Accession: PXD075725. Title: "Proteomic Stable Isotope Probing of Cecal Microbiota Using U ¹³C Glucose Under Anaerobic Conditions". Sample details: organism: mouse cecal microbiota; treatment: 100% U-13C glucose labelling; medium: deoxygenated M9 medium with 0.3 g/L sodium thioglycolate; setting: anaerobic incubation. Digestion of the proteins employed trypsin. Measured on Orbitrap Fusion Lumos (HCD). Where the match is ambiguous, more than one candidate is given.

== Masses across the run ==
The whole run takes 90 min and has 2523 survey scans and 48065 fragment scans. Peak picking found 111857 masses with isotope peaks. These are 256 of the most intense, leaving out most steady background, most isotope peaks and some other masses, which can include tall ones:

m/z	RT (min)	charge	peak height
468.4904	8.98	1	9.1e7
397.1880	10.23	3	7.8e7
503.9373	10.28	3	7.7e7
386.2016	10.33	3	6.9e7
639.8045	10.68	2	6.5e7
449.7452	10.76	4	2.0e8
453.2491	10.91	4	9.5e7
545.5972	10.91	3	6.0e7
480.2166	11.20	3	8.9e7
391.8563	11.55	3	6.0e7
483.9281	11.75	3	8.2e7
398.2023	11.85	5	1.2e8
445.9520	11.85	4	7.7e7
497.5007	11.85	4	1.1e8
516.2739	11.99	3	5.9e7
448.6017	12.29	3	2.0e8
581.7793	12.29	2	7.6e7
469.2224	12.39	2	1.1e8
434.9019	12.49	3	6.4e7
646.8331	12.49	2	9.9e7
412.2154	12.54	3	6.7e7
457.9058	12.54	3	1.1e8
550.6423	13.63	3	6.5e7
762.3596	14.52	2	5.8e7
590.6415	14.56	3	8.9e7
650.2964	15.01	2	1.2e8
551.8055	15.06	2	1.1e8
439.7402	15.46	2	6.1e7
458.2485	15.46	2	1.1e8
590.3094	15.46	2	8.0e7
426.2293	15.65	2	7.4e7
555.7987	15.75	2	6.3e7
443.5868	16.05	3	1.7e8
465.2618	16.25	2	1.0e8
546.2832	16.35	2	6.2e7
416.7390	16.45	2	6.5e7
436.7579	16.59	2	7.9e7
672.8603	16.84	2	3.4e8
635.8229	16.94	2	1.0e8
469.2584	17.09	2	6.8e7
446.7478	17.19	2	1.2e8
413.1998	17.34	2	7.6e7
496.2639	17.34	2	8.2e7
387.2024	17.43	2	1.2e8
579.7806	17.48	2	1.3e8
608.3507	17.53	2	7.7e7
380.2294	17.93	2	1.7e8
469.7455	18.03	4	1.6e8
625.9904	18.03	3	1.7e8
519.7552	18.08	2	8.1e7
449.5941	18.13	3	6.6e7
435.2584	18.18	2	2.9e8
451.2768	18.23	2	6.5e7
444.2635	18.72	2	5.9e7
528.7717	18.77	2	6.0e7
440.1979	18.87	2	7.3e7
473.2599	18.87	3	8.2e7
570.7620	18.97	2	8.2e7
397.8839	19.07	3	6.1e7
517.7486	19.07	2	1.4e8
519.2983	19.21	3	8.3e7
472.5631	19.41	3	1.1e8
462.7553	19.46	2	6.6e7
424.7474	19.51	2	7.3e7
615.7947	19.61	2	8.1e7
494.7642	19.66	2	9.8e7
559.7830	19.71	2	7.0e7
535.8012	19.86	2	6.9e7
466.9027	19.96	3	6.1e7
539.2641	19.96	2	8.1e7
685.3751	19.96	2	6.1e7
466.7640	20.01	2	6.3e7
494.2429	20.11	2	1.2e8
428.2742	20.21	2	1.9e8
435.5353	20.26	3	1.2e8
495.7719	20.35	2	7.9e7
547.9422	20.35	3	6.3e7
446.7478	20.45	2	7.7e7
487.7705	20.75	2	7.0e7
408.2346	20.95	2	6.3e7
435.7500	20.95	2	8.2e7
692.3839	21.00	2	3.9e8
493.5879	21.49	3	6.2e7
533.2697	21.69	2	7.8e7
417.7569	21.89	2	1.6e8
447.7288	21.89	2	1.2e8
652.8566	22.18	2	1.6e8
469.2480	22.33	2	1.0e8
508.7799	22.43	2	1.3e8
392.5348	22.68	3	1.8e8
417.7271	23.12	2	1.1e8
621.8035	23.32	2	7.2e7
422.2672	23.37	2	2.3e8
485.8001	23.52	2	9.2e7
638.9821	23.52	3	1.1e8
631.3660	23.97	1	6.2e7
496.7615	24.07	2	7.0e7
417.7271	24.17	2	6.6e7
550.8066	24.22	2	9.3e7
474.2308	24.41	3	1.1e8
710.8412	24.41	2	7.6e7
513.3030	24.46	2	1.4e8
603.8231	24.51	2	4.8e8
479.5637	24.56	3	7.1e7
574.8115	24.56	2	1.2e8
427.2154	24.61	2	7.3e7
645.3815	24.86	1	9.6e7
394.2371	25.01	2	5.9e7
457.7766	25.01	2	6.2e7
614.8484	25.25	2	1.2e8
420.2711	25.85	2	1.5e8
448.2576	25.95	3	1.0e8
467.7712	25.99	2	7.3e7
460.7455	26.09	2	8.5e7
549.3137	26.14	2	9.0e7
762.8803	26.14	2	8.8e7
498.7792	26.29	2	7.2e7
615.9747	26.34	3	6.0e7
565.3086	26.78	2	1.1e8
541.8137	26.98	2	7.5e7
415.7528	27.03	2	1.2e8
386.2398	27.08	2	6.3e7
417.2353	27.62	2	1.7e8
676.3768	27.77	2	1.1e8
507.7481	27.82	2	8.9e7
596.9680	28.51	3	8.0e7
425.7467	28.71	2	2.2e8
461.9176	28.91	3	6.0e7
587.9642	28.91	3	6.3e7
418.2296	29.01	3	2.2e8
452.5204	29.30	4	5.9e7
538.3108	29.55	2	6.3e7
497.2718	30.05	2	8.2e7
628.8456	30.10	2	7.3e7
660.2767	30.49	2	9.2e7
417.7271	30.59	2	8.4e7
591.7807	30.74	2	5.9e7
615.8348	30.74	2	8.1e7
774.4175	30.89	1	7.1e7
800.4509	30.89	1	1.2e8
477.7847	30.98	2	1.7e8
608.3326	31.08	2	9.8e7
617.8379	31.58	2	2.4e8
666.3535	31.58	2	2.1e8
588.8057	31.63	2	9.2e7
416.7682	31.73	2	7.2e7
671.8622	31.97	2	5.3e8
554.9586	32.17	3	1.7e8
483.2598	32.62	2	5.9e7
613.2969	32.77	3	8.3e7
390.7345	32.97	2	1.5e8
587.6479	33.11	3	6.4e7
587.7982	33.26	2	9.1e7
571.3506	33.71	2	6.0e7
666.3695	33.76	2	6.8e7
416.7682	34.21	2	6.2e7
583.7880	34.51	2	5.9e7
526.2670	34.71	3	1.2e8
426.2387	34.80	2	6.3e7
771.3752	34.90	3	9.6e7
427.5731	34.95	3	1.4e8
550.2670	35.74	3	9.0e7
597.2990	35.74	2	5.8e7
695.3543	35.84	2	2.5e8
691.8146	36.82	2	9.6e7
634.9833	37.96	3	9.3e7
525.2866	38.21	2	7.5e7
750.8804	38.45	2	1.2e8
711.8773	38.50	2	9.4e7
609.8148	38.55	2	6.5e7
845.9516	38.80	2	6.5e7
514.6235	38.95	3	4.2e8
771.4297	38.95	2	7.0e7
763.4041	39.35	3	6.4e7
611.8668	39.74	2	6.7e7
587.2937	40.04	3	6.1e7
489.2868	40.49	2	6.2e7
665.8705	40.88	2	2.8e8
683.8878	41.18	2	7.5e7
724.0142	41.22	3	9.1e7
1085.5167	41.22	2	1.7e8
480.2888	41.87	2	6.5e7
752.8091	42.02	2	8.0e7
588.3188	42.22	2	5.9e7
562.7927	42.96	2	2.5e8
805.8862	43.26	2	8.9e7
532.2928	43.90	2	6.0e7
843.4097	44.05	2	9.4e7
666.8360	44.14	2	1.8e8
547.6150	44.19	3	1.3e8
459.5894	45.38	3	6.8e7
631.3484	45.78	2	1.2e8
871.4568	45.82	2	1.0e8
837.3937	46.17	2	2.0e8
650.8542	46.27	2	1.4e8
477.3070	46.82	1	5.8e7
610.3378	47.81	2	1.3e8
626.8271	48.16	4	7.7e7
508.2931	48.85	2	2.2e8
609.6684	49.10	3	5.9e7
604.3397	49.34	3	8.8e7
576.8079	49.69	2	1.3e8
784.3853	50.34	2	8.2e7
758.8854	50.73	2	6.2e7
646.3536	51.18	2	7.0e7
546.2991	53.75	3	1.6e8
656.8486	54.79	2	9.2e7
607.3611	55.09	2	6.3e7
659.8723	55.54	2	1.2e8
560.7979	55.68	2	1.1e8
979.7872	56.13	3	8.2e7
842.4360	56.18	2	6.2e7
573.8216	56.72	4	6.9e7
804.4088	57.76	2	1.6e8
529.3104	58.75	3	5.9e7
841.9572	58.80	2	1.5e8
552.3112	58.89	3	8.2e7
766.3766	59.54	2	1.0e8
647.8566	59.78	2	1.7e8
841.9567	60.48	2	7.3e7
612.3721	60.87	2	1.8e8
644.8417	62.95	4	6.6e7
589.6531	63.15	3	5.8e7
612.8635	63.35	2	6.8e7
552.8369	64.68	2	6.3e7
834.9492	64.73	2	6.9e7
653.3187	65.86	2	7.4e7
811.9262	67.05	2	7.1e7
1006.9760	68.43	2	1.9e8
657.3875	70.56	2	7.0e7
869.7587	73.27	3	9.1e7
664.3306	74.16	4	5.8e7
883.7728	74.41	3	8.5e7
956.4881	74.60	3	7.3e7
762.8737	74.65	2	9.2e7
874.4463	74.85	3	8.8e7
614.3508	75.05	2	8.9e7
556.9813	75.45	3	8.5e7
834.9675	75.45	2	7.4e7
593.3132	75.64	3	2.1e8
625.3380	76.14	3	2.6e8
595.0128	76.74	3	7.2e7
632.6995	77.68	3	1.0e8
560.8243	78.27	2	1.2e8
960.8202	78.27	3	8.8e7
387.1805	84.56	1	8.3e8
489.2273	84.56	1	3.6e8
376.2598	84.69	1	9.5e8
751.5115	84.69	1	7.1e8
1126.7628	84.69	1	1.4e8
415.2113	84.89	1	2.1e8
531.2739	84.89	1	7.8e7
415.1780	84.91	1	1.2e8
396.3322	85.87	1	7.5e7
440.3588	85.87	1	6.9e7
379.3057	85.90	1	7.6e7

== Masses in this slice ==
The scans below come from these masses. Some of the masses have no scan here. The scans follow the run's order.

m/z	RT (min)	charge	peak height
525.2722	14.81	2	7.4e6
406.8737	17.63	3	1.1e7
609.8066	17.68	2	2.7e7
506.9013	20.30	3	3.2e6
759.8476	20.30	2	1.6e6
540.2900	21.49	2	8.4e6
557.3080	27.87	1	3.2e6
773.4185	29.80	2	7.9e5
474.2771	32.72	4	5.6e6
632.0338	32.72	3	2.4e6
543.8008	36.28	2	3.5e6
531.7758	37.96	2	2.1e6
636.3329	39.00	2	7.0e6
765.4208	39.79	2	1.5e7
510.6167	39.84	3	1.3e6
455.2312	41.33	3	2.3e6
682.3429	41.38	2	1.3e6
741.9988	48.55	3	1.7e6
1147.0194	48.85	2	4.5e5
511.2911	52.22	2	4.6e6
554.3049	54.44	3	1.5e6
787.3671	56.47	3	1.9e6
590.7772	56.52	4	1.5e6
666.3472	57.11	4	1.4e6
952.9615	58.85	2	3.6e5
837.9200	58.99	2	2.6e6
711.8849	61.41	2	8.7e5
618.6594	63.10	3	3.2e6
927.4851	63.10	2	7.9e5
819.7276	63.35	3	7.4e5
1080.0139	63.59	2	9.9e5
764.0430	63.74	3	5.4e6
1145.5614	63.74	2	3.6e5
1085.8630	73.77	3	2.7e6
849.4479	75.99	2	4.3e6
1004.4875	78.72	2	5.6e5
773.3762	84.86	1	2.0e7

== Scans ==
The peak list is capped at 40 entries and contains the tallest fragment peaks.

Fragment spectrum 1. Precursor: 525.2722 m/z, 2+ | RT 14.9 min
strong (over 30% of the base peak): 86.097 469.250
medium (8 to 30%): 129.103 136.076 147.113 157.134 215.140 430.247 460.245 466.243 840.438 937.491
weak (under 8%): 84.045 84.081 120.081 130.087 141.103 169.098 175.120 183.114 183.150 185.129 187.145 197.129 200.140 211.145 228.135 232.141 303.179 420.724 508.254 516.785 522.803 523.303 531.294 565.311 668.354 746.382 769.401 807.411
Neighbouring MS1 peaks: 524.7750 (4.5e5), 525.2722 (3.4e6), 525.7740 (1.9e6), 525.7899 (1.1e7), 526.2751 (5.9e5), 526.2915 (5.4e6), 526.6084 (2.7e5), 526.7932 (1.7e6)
Leading candidate: ELNQVYAGR
Reliability: fairly high
Also possible: -
Ions assigned: 84.045 imm E-H2O; 86.097 imm L/I; 136.076 imm Y; 175.120 y1; 215.140 a2; 232.141 y2; 303.179 y3; 466.243 y4; 565.311 y5; 807.411 y7
Probable second peptide in the scan: IPATHTPWK [z=2] - 147.113 y1; 211.145 b2; 430.247 y3; 531.294 y4; 668.354 y5; 769.401 y6; 840.438 y7; 937.491 y8

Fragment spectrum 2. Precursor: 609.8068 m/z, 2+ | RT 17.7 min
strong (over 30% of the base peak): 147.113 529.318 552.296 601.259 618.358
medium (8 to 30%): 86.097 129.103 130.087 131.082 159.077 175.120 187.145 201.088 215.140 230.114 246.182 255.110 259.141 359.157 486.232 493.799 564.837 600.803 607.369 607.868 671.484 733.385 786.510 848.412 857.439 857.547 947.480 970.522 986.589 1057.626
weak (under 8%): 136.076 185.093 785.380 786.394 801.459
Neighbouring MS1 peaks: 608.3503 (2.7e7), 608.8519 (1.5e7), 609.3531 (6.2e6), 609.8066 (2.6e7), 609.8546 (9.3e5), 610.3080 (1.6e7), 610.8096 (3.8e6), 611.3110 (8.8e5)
Leading candidate: DRVDDALSATR
Reliability: high
Also possible: -
Ions assigned: 86.097 imm L/I; 175.120 y1; 255.110 b2-NH3; 259.141 y2-NH3; 486.232 b4; 552.296 y10(2+); 600.803 precursor-H2O(2+); 601.259 b5; 618.358 y6; 733.385 y7; 785.380 b7; 848.412 y8; 947.480 y9
Probable second peptide in the scan: SAAEADKLAIVK [z=2] - 147.113 y1; 159.077 b2; 230.114 b3; 246.182 y2; 359.157 b4; 671.484 y6; 786.510 y7; 857.439 b9; 857.547 y8; 970.522 b10; 986.589 y9; 1057.626 y10

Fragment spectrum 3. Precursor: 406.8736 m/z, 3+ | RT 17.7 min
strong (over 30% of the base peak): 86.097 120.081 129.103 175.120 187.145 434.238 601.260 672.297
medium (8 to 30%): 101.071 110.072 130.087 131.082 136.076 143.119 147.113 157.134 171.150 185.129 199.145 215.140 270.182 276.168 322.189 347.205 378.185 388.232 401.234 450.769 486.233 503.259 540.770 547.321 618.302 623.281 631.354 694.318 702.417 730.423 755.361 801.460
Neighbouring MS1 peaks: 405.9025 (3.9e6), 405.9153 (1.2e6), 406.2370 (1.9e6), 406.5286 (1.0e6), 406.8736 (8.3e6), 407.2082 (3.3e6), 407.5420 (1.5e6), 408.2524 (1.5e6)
The same neutral mass as scan 2, in a different charge state and at about the same time. The peaks in common include that scan's b4, b5 and y1.
Leading candidate: DRVDDALSATR
Reliability: high
Also possible: -
Ions assigned: 86.097 imm L/I; 157.134 internal AL-CO; 175.120 y1; 185.129 internal AL; 276.168 y2; 347.205 y3; 434.238 y4; 486.233 b4; 547.321 y5; 601.260 b5; 672.297 b6

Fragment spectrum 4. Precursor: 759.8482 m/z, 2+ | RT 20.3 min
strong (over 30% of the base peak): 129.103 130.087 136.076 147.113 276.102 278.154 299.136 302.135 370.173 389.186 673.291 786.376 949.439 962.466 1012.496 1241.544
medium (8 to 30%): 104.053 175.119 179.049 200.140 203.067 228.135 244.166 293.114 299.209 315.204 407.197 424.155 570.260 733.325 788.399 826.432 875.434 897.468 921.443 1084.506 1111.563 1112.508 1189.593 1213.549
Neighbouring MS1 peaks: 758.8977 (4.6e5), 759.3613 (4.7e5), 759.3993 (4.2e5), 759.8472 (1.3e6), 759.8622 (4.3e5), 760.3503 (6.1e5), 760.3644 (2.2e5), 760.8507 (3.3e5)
Leading candidate: TREGNDLYYEMK
Reliability: high
Also possible: -
Ions assigned: 104.053 imm M; 129.103 y1-H2O; 130.087 y1-NH3; 136.076 imm Y; 147.113 y1; 278.154 y2; 293.114 internal YE; 370.173 b3-NH3; 389.186 y3-H2O; 407.197 y3; 424.155 internal YEM; 570.260 y4; 673.291 b6; 733.325 y5; 786.376 b7; 921.443 a8; 949.439 b8; 1084.506 a9; 1112.508 b9; 1213.549 a10; 1241.544 b10

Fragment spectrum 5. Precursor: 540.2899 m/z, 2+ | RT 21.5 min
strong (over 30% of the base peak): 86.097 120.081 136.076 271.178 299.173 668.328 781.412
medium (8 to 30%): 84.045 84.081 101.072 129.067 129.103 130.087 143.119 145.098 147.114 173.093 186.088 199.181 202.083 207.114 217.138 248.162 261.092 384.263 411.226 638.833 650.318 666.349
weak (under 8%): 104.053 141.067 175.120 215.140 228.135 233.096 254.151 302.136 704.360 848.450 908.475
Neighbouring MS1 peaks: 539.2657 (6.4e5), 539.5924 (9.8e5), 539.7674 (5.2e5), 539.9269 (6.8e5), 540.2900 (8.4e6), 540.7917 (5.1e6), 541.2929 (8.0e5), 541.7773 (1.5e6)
Leading candidate: AGGLIEGAYTK
Reliability: high
Also possible: -
Ions assigned: 84.045 imm E-H2O; 84.081 imm K-NH3; 86.097 imm L/I; 101.072 a2; 129.067 b2; 129.103 y1-H2O; 130.087 y1-NH3; 136.076 imm Y; 147.114 y1; 186.088 b3; 228.135 internal GGL; 248.162 y2; 271.178 a4; 299.173 b4; 411.226 y3; 650.318 y6-H2O; 668.328 y6; 781.412 y7

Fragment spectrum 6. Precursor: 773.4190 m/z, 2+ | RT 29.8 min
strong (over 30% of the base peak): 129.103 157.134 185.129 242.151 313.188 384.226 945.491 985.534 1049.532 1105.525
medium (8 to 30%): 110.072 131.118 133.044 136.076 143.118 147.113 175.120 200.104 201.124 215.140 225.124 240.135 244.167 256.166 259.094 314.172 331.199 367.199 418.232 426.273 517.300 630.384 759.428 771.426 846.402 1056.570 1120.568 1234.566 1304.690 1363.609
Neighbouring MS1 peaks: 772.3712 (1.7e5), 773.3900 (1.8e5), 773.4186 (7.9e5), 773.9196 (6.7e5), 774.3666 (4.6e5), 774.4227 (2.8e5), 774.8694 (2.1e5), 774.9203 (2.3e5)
Leading candidate: IQALAPSATLAM[Oxidation]SQK
Reliability: fairly high
Also possible: -
Ions assigned: 129.103 y1-H2O; 147.113 y1; 225.124 b2-NH3; 242.151 b2; 256.166 internal ALA; 313.188 b3; 384.226 internal QALA; 426.273 b4; 985.534 y10-CH4SO; 1049.532 y10; 1056.570 y11-CH4SO; 1120.568 y11; 1304.690 y13

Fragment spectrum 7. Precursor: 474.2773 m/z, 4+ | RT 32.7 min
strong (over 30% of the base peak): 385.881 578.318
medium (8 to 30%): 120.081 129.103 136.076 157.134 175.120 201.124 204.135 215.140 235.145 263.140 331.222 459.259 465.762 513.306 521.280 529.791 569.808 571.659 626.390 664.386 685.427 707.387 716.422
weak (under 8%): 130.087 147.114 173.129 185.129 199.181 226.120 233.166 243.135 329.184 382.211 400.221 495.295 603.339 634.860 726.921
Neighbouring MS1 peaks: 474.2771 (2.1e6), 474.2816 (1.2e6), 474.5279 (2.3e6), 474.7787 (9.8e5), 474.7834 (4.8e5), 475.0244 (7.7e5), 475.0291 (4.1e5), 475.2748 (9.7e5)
Leading candidate: ISQLALLPQGAVEKDRR
Reliability: high
Also possible: -
Ions assigned: 157.134 internal LA-CO; 173.129 a2; 175.120 y1; 185.129 internal LA; 201.124 b2; 226.120 internal PQ; 329.184 b3; 331.222 y2; 385.881 y10(3+); 400.221 internal SQLA; 465.762 y8(2+); 495.295 b5-H2O; 513.306 b5; 521.280 y9-NH3(2+); 529.791 y9(2+); 569.808 y10-NH3(2+); 578.318 y10(2+); 626.390 b6; 634.860 y11(2+); 716.422 b14-NH3(2+); 726.921 y13(2+)

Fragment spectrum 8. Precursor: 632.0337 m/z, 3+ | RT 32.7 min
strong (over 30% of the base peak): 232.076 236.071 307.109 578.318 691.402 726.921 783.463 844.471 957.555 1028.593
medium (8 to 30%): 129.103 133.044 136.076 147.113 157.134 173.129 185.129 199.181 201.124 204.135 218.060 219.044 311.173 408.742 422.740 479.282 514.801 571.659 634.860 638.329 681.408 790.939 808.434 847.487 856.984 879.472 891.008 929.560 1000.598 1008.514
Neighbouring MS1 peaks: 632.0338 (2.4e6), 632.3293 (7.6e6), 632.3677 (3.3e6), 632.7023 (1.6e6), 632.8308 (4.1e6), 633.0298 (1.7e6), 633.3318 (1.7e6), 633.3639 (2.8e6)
The same neutral mass as scan 7, in a different charge state and at about the same time. Shared peaks include that scan's b2, y10(2+), y11(2+) and y13(2+).
Leading candidate: ISQLALLPQGAVEKDRR
Reliability: fairly high
Also possible: -
Ions assigned: 173.129 a2; 201.124 b2; 311.173 b3-H2O; 578.318 y10(2+); 634.860 y11(2+); 691.402 y12(2+); 726.921 y13(2+); 783.463 y14(2+); 847.487 y15(2+); 891.008 y16(2+)

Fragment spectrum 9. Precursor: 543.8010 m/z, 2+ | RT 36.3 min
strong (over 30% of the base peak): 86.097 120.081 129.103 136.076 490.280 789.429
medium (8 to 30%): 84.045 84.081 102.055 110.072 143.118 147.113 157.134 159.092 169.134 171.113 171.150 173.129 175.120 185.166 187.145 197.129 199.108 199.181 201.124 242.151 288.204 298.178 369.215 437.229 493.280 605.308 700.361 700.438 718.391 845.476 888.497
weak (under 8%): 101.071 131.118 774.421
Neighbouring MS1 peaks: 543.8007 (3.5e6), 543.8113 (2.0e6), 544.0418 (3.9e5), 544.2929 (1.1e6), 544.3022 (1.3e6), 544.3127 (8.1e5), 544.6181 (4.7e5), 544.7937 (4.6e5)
Leading candidate: TPVAIDPAFR
Reliability: high
Also possible: -
Ions assigned: 86.097 imm L/I; 120.081 imm F; 169.134 internal PV-CO; 171.113 a2; 175.120 y1; 197.129 internal PV; 199.108 b2; 298.178 b3; 369.215 b4; 490.280 y4; 493.280 y9(2+); 605.308 y5; 718.391 y6; 789.429 y7; 888.497 y8

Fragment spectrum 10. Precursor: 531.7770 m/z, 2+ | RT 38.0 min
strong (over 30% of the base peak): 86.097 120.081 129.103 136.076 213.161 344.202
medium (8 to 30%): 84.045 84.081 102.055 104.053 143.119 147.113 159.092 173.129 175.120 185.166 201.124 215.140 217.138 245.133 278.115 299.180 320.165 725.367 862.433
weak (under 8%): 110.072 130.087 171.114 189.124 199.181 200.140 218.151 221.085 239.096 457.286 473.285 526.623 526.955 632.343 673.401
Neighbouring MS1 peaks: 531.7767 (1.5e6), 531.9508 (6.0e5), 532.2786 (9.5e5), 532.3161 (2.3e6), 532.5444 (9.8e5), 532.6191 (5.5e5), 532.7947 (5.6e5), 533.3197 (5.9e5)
Leading candidate: LSTEWLDAK
Reliability: high
Also possible: -
Ions assigned: 84.045 imm E-H2O; 84.081 imm K-NH3; 86.097 imm L/I; 102.055 imm E; 129.103 y1-H2O; 130.087 y1-NH3; 147.113 y1; 159.092 imm W; 173.129 a2; 200.140 y2-H2O; 201.124 b2; 218.151 y2; 632.343 y5; 862.433 y7

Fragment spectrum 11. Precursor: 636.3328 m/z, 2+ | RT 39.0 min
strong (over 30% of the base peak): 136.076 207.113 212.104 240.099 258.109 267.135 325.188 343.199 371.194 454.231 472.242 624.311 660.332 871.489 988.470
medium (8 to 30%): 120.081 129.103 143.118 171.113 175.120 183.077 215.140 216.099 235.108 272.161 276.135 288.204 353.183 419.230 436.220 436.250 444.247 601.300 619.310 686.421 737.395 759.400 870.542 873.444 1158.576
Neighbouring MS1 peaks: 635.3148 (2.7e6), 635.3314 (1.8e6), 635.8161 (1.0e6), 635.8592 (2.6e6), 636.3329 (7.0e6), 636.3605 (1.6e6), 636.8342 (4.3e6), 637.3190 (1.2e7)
Leading candidate: IGIDNVNEELR
Reliability: fairly high
Also possible: IGLDNVNEELR - very low
Ions assigned (first sequence): 143.118 a2; 171.113 b2; 175.120 y1; 288.204 y2; 660.332 y5; 759.400 y6; 873.444 y7; 988.470 y8; 1158.576 y10

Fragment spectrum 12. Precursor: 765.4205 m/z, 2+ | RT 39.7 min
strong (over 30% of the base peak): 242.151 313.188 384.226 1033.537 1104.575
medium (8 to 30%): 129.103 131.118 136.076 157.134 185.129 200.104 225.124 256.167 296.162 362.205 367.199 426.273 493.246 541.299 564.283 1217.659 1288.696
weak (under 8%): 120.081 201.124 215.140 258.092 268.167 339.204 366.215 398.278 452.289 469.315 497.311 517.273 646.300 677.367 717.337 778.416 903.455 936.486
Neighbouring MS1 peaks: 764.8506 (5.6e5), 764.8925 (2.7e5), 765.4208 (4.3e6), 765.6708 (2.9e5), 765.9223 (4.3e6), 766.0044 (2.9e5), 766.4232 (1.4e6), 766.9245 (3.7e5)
Against scan 6, the neutral mass is about 16.00 Da lighter. Recurring here: that scan's b2, b3 and b4. Moved by the same mass: that scan's y10 to 1033.537, y11 to 1104.575, y13 to 1288.696.
Leading candidate: IQALAPSATLAMSQK
Reliability: high
Also possible: -
Ions assigned: 129.103 y1-H2O; 157.134 internal AL-CO; 185.129 internal AL; 200.104 internal QA; 215.140 internal TL; 225.124 b2-NH3; 242.151 b2; 256.167 internal ALA; 296.162 b3-NH3; 313.188 b3; 362.205 y3; 384.226 internal QALA; 398.278 a4; 426.273 b4; 469.315 a5; 493.246 y4; 497.311 b5; 517.273 y10(2+); 541.299 internal PSATLA; 564.283 y5; 677.367 y6; 778.416 y7; 936.486 y9; 1033.537 y10; 1104.575 y11; 1217.659 y12; 1288.696 y13

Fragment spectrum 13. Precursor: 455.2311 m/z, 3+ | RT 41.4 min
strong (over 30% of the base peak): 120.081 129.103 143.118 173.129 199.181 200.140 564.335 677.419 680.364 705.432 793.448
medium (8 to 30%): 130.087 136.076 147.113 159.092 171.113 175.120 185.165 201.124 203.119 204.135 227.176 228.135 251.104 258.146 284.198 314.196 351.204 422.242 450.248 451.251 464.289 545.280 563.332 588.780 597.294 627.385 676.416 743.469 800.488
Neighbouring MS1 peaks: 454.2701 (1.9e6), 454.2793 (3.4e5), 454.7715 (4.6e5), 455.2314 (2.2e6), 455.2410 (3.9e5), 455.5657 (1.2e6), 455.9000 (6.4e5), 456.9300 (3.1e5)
Leading candidate: GIWFNHEYLGK
Reliability: fairly high
Also possible: -
Ions assigned: 120.081 imm F; 129.103 y1-H2O; 130.087 y1-NH3; 136.076 imm Y; 143.118 a2; 147.113 y1; 159.092 imm W; 171.113 b2; 204.135 y2; 588.780 y9-NH3(2+); 597.294 y9(2+)

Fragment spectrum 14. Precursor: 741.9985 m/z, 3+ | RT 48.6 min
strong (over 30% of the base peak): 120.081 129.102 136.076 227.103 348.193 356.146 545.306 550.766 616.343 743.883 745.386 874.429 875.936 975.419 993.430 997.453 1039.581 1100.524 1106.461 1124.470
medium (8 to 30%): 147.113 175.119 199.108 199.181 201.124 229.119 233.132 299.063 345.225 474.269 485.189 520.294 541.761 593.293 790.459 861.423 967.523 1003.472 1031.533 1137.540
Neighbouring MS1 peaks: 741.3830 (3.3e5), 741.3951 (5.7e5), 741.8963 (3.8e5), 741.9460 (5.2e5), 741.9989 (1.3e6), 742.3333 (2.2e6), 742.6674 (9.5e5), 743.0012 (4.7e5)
Leading candidate: ETSADRFADMPEEEAAEVAR
Reliability: high
Also possible: -
Ions assigned: 120.081 imm F; 175.119 y1; 199.108 internal PE-CO; 201.124 internal EV-CO; 227.103 internal PE; 229.119 internal EV; 345.225 y3; 356.146 internal PEE; 474.269 y4; 485.189 internal PEEE; 541.761 y10-H2O(2+); 545.306 y5; 550.766 y10(2+); 616.343 y6; 745.386 y7; 874.429 y8; 975.419 b9-H2O; 993.430 b9; 997.453 y18(2+); 1003.472 y9; 1100.524 y10; 1106.461 b10-H2O; 1124.470 b10

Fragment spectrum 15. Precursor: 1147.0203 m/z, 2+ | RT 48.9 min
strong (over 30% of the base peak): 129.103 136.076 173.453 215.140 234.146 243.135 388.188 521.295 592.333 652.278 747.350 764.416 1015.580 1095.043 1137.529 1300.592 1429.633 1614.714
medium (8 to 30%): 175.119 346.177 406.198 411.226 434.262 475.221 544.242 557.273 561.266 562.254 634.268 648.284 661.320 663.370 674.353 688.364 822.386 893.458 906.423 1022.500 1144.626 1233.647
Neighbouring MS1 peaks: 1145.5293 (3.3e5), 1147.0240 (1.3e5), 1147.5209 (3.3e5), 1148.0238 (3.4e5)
Leading candidate: no reliable match

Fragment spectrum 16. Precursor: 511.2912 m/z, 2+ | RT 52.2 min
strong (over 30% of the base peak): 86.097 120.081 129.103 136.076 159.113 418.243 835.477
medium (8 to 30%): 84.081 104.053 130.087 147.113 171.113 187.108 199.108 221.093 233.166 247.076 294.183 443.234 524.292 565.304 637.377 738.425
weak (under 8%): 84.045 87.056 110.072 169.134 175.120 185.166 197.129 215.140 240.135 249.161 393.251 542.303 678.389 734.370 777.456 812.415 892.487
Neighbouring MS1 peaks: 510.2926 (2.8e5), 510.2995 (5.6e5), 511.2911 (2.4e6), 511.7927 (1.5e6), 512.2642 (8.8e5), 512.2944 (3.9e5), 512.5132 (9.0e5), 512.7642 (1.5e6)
Leading candidate: SVPTLMVFK
Reliability: high
Also possible: -
Ions assigned: 84.081 imm K-NH3; 86.097 imm L/I; 104.053 imm M; 120.081 imm F; 129.103 y1-H2O; 130.087 y1-NH3; 147.113 y1; 159.113 a2; 169.134 internal VP-CO; 171.113 internal PT-CO; 187.108 b2; 197.129 internal VP; 199.108 internal PT; 215.140 internal TL; 294.183 y2; 393.251 y3; 418.243 y7(2+); 443.234 internal PTLM; 524.292 y4; 542.303 internal PTLMV; 637.377 y5; 738.425 y6; 835.477 y7

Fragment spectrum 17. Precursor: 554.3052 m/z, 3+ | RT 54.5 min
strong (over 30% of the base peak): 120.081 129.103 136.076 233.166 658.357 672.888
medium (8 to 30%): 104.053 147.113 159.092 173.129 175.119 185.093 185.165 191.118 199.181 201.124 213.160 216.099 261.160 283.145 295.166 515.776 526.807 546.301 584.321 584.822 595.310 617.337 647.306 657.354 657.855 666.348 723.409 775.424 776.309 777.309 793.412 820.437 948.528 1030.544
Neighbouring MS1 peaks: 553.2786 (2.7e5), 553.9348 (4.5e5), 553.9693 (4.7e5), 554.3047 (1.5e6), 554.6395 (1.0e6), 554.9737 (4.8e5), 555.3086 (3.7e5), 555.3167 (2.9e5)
Leading candidate: NTTPSIVAFIAGGERK
Reliability: fairly high
Also possible: -
Ions assigned: 120.081 imm F; 129.103 y1-H2O; 147.113 y1; 216.099 b2; 546.301 y5; 617.337 y6; 672.888 y13(2+); 723.409 y14(2+); 948.528 y9

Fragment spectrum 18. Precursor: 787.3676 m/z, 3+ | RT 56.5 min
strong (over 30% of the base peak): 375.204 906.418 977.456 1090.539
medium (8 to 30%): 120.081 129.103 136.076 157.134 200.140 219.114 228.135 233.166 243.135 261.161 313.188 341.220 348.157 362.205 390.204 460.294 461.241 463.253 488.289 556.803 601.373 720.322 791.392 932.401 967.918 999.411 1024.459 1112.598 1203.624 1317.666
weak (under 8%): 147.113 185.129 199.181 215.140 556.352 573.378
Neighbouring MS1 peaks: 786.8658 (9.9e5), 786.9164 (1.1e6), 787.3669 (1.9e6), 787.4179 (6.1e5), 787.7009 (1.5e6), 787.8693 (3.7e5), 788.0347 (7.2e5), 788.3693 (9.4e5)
Leading candidate: ALQLATWHNDHDEFMNYVR
Reliability: low
Also possible: -
Ions assigned: 120.081 imm F; 136.076 imm Y; 157.134 a2; 185.129 b2; 313.188 b3; 932.401 y14(2+); 967.918 y15(2+); 1024.459 y16(2+)

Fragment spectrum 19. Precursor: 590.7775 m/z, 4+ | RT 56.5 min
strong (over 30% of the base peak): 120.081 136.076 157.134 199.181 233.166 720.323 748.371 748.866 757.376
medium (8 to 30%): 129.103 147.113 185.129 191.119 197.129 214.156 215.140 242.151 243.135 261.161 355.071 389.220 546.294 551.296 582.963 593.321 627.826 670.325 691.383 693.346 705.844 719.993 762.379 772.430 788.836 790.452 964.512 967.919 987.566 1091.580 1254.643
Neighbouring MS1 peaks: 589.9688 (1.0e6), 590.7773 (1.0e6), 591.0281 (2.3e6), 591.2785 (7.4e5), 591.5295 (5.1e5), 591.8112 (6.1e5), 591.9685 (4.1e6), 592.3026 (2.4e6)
Leading candidate: ALQLATWHNDHDEFMNYVR
Reliability: low
Also possible: -
Ions assigned: 120.081 imm F; 136.076 imm Y; 157.134 a2; 185.129 b2; 551.296 y4; 788.836 y12(2+); 967.919 y15(2+)

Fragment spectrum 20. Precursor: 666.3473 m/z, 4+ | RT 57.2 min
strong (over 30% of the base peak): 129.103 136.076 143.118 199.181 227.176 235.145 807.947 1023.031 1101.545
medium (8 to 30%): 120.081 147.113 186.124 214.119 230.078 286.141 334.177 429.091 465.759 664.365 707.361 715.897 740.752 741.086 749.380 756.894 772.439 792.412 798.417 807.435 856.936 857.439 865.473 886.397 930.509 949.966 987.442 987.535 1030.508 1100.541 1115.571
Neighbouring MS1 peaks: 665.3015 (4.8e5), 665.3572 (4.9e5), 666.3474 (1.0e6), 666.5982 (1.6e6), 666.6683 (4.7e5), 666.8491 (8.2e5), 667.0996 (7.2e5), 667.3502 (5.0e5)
Leading candidate: GIYVNASNNDALNELDKQLDTVKK
Reliability: fairly high
Also possible: -
Ions assigned: 129.103 y1-H2O; 136.076 imm Y; 143.118 a2; 147.113 y1; 334.177 b3; 715.897 y12(2+); 772.439 y13(2+); 865.473 y15(2+); 1023.031 y18(2+); 1115.571 y20(2+)

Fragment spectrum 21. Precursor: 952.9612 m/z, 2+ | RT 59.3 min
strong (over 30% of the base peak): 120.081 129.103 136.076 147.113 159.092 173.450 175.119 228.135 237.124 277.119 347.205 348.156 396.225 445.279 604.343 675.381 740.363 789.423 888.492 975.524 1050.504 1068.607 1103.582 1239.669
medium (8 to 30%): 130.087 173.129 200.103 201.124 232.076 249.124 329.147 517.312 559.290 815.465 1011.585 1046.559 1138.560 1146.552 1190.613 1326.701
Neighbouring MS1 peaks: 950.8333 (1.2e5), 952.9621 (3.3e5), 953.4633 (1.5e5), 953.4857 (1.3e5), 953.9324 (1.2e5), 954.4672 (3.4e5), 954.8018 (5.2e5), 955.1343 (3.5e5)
Leading candidate: FEAC[Carbamidomethyl]ASGNGPVDAAINAIK
Reliability: high
Also possible: -
Ions assigned: 120.081 imm F; 129.103 y1-H2O; 130.087 y1-NH3; 147.113 y1; 249.124 a2; 277.119 b2; 348.156 b3; 445.279 y4; 815.465 y8; 1011.585 y10; 1068.607 y11; 1239.669 y13; 1326.701 y14

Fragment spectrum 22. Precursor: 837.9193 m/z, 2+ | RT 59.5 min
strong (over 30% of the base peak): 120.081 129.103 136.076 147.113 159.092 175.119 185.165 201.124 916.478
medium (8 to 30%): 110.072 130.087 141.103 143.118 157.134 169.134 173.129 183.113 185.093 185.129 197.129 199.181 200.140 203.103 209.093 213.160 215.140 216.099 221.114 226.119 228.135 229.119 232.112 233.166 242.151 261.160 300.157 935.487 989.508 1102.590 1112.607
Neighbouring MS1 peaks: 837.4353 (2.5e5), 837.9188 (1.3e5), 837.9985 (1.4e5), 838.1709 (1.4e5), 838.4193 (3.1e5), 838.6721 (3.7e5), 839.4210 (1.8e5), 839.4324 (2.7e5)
Leading candidate: unknown

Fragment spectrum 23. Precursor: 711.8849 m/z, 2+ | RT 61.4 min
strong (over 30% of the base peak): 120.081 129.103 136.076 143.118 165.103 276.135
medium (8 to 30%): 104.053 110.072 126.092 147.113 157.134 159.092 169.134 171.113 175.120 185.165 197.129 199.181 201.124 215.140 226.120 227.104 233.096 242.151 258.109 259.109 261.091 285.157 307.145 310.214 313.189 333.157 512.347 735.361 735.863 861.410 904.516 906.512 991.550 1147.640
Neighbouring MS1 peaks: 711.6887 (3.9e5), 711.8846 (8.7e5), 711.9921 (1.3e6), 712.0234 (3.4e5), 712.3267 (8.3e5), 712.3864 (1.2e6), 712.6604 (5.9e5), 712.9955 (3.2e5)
Leading candidate: FQGVSPVFSIDVK
Reliability: fairly high
Also possible: -
Ions assigned: 120.081 imm F; 129.103 y1-H2O; 147.113 y1; 259.109 b2-NH3; 276.135 b2; 285.157 internal QGV; 333.157 b3; 904.516 y8; 991.550 y9; 1147.640 y11

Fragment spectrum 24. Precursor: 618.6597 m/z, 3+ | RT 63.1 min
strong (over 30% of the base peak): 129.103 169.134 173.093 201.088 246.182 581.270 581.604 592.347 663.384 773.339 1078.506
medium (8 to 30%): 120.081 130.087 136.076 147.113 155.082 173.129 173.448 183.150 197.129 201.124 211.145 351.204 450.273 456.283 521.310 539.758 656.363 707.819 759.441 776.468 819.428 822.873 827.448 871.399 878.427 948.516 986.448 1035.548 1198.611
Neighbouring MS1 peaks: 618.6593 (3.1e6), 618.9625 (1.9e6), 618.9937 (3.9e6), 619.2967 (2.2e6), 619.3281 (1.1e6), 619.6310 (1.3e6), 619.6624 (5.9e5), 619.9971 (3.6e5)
Leading candidate: AELDKVYSGDIAAAVGFK
Reliability: high
Also possible: -
Ions assigned: 120.081 imm F; 129.103 y1-H2O; 130.087 y1-NH3; 136.076 imm Y; 147.113 y1; 173.093 a2; 201.088 b2; 351.204 y3; 450.273 y4; 456.283 internal LDKV; 521.310 y5; 539.758 b10(2+); 592.347 y6; 656.363 b6; 663.384 y7; 759.441 y8-NH3; 776.468 y8; 819.428 b7; 827.448 y16(2+); 948.516 y10; 1035.548 y11; 1078.506 b10; 1198.611 y12

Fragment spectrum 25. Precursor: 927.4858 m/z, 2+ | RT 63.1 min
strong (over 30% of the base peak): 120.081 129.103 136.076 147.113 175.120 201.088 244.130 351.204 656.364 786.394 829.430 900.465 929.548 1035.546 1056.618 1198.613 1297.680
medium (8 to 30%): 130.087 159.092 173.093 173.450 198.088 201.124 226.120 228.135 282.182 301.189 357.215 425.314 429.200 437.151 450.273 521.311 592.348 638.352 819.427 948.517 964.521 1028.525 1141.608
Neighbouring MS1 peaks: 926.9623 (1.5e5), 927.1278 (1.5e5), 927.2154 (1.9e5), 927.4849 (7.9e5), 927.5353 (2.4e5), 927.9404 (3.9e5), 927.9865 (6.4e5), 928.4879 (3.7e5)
The same neutral mass as scan 24, at another charge and at about the same time. Shared peaks include that scan's y1, y3, y4, y5, y6, y10, y11 and y12.
Leading candidate: AELDKVYSGDIAAAVGFK
Reliability: high
Also possible: -
Ions assigned: 120.081 imm F; 129.103 y1-H2O; 130.087 y1-NH3; 136.076 imm Y; 147.113 y1; 173.093 a2; 201.088 b2; 228.135 internal AVG; 244.130 internal DK; 351.204 y3; 357.215 internal LDK; 429.200 b4; 450.273 y4; 521.311 y5; 592.348 y6; 638.352 b6-H2O; 656.364 b6; 819.427 b7; 948.517 y10; 1035.546 y11; 1198.613 y12; 1297.680 y13

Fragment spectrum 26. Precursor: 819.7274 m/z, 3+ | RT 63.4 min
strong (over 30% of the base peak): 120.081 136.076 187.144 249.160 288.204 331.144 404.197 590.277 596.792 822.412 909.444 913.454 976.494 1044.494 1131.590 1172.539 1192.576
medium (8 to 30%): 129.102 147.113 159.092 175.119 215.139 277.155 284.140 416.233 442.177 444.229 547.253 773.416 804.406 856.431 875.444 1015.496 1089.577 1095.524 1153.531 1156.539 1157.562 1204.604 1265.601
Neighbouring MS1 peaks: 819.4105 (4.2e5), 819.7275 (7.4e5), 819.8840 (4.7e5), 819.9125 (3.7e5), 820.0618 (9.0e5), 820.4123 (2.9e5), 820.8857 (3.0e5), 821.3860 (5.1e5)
Leading candidate: DSQILDKSQYSPWSGGFGTDLR
Reliability: fairly high
Also possible: -
Ions assigned: 120.081 imm F; 136.076 imm Y; 159.092 imm W; 175.119 y1; 288.204 y2; 444.229 b8(2+); 596.792 y11(2+); 804.406 y8-H2O; 822.412 y8; 909.444 y9; 1095.524 y10; 1192.576 y11; 1265.601 b11

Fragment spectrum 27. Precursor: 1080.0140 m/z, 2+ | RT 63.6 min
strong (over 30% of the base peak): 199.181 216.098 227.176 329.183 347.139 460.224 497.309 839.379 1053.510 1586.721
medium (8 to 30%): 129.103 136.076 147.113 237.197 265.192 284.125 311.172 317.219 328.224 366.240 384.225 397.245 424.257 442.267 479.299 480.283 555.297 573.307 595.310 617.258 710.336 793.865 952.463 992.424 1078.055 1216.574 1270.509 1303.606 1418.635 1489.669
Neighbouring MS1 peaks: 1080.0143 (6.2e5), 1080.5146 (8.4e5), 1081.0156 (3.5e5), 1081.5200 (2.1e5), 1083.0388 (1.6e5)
Leading candidate: ILTNMPADSYTIEDYDGLK
Reliability: high
Also possible: -
Ions assigned: 129.103 y1-H2O; 136.076 imm Y; 147.113 y1; 199.181 a2; 216.098 internal TN; 227.176 b2; 284.125 internal PAD; 311.172 internal LTN-H2O; 317.219 y3; 328.224 b3; 329.183 internal LTN; 347.139 internal TNM; 424.257 b4-H2O; 442.267 b4; 460.224 internal LTNM; 555.297 b5-H2O; 573.307 b5; 595.310 y5; 710.336 y6; 793.865 y14(2+); 839.379 y7; 952.463 y8; 1053.510 y9; 1216.574 y10; 1303.606 y11; 1418.635 y12; 1489.669 y13; 1586.721 y14

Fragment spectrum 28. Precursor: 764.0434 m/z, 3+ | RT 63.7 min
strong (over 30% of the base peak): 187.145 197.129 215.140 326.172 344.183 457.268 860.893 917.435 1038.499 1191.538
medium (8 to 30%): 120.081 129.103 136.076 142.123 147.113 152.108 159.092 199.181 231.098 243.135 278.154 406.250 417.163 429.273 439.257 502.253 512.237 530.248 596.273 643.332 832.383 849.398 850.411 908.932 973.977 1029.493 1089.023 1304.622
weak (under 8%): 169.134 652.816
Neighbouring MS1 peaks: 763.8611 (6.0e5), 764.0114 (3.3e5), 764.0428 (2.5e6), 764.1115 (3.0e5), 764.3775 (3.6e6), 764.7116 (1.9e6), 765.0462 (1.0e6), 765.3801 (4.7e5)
Leading candidate: LTEIIGTEELPEDEWEKMK
Reliability: high
Also possible: -
Ions assigned: 129.103 y1-H2O; 147.113 y1; 159.092 imm W; 187.145 a2; 197.129 b2-H2O; 215.140 b2; 231.098 internal TE; 243.135 internal EI; 278.154 y2; 326.172 b3-H2O; 344.183 b3; 406.250 y3; 417.163 internal GTEE; 429.273 a4; 439.257 b4-H2O; 457.268 b4; 596.273 y9(2+); 652.816 y10(2+); 832.383 y13(2+); 850.411 y6; 860.893 y14(2+); 917.435 y15(2+); 973.977 y16(2+); 1029.493 y17-H2O(2+); 1038.499 y17(2+); 1089.023 y18(2+); 1191.538 y9; 1304.622 y10

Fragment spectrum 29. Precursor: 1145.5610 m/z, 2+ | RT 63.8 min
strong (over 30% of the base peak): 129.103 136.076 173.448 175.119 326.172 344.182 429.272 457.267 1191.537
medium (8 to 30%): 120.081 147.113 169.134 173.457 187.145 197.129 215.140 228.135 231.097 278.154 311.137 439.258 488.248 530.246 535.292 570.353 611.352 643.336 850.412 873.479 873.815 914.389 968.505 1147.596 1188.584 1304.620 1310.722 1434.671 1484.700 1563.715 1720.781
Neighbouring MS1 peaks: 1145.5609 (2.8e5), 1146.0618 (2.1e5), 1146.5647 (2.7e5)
The same neutral mass as scan 28, at another charge and at about the same time. Recurring here: scan 28's b2, b3, b4, y1, y2, y6, y9 and y10.
Leading candidate: LTEIIGTEELPEDEWEKMK
Reliability: high
Also possible: -
Ions assigned: 129.103 y1-H2O; 147.113 y1; 187.145 a2; 197.129 b2-H2O; 215.140 b2; 231.097 internal TE; 278.154 y2; 326.172 b3-H2O; 344.182 b3; 429.272 a4; 439.258 b4-H2O; 457.267 b4; 535.292 y4; 570.353 b5; 850.412 y6; 968.505 b9-H2O; 1191.537 y9; 1304.620 y10; 1720.781 y14

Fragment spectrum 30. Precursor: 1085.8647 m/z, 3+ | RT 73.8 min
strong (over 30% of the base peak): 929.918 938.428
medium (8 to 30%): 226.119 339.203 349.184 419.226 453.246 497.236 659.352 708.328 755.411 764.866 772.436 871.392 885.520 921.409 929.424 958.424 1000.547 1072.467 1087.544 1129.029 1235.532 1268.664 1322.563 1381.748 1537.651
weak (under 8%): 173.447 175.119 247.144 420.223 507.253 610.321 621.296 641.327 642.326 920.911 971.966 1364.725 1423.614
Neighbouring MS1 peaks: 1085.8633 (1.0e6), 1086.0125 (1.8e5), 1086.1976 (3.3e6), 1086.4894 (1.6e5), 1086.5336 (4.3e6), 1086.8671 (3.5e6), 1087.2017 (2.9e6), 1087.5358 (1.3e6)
Leading candidate: TETAAKEEAQAQAQAVENAANTVYYAIGTNK
Reliability: low
Also possible: -
Ions assigned: 419.226 y4; 621.296 b12-NH3(2+); 764.866 b15(2+)

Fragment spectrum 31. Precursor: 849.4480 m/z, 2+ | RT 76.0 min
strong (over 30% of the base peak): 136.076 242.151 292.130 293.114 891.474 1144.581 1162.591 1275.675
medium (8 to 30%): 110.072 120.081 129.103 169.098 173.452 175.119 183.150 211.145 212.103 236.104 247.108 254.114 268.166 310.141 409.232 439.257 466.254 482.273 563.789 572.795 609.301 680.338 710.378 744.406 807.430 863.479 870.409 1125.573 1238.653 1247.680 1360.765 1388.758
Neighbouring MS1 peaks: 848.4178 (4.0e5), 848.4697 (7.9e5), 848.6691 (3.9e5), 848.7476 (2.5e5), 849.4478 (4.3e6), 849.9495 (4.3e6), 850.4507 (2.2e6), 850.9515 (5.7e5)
Leading candidate: RPLDVYFPSSILQY
Reliability: high
Also possible: -
Ions assigned: 120.081 imm F; 136.076 imm Y; 183.150 internal PL-CO; 211.145 internal PL; 242.151 internal LQ; 292.130 y2-H2O; 293.114 y2-NH3; 310.141 y2; 482.273 b4; 572.795 b10-H2O(2+); 710.378 y6; 744.406 b6; 807.430 y7; 863.479 a7; 891.474 b7; 1144.581 b10-H2O; 1162.591 b10; 1247.680 a11; 1275.675 b11; 1360.765 a12; 1388.758 b12

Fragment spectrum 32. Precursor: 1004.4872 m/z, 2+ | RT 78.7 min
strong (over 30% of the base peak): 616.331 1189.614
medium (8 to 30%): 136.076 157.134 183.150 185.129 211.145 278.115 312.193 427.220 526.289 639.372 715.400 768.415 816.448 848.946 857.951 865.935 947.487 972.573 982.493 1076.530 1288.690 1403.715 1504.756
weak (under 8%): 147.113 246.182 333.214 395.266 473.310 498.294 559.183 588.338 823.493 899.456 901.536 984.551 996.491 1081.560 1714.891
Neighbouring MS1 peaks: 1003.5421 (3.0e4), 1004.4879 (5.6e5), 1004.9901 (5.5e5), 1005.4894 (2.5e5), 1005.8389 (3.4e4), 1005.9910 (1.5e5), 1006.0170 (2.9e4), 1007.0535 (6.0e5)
Leading candidate: YNPAC[Carbamidomethyl]DDSIASLIDNIVK
Reliability: fairly high
Also possible: -
Ions assigned: 136.076 imm Y; 147.113 y1; 246.182 y2; 278.115 b2; 473.310 y4; 588.338 y5; 865.935 y16(2+); 901.536 y8; 972.573 y9

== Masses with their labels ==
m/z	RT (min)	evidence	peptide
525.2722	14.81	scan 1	ELNQVYAGR
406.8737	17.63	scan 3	DRVDDALSATR
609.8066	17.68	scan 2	DRVDDALSATR
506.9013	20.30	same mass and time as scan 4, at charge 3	TREGNDLYYEMK
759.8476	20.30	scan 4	TREGNDLYYEMK
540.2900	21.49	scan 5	AGGLIEGAYTK
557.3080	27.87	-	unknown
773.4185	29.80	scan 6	IQALAPSATLAM[Oxidation]SQK
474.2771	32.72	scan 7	ISQLALLPQGAVEKDRR
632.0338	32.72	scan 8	ISQLALLPQGAVEKDRR
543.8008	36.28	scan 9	TPVAIDPAFR
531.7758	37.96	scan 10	LSTEWLDAK
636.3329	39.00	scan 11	IGIDNVNEELR
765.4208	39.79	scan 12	IQALAPSATLAMSQK
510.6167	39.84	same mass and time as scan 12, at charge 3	IQALAPSATLAMSQK
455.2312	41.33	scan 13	GIWFNHEYLGK
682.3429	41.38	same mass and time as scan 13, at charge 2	GIWFNHEYLGK
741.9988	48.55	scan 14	ETSADRFADMPEEEAAEVAR
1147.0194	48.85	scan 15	unknown
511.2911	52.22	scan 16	SVPTLMVFK
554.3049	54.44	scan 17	NTTPSIVAFIAGGERK
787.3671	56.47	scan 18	ALQLATWHNDHDEFMNYVR (uncertain)
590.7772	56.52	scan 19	ALQLATWHNDHDEFMNYVR (uncertain)
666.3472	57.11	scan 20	GIYVNASNNDALNELDKQLDTVKK
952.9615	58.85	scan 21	FEAC[Carbamidomethyl]ASGNGPVDAAINAIK
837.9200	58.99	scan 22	unknown
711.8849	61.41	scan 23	FQGVSPVFSIDVK
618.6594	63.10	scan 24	AELDKVYSGDIAAAVGFK
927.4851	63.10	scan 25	AELDKVYSGDIAAAVGFK
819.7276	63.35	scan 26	DSQILDKSQYSPWSGGFGTDLR
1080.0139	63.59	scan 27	ILTNMPADSYTIEDYDGLK
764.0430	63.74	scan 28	LTEIIGTEELPEDEWEKMK
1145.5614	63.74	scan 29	LTEIIGTEELPEDEWEKMK
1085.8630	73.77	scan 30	TETAAKEEAQAQAQAVENAANTVYYAIGTNK (uncertain)
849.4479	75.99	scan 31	RPLDVYFPSSILQY
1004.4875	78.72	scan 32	YNPAC[Carbamidomethyl]DDSIASLIDNIVK
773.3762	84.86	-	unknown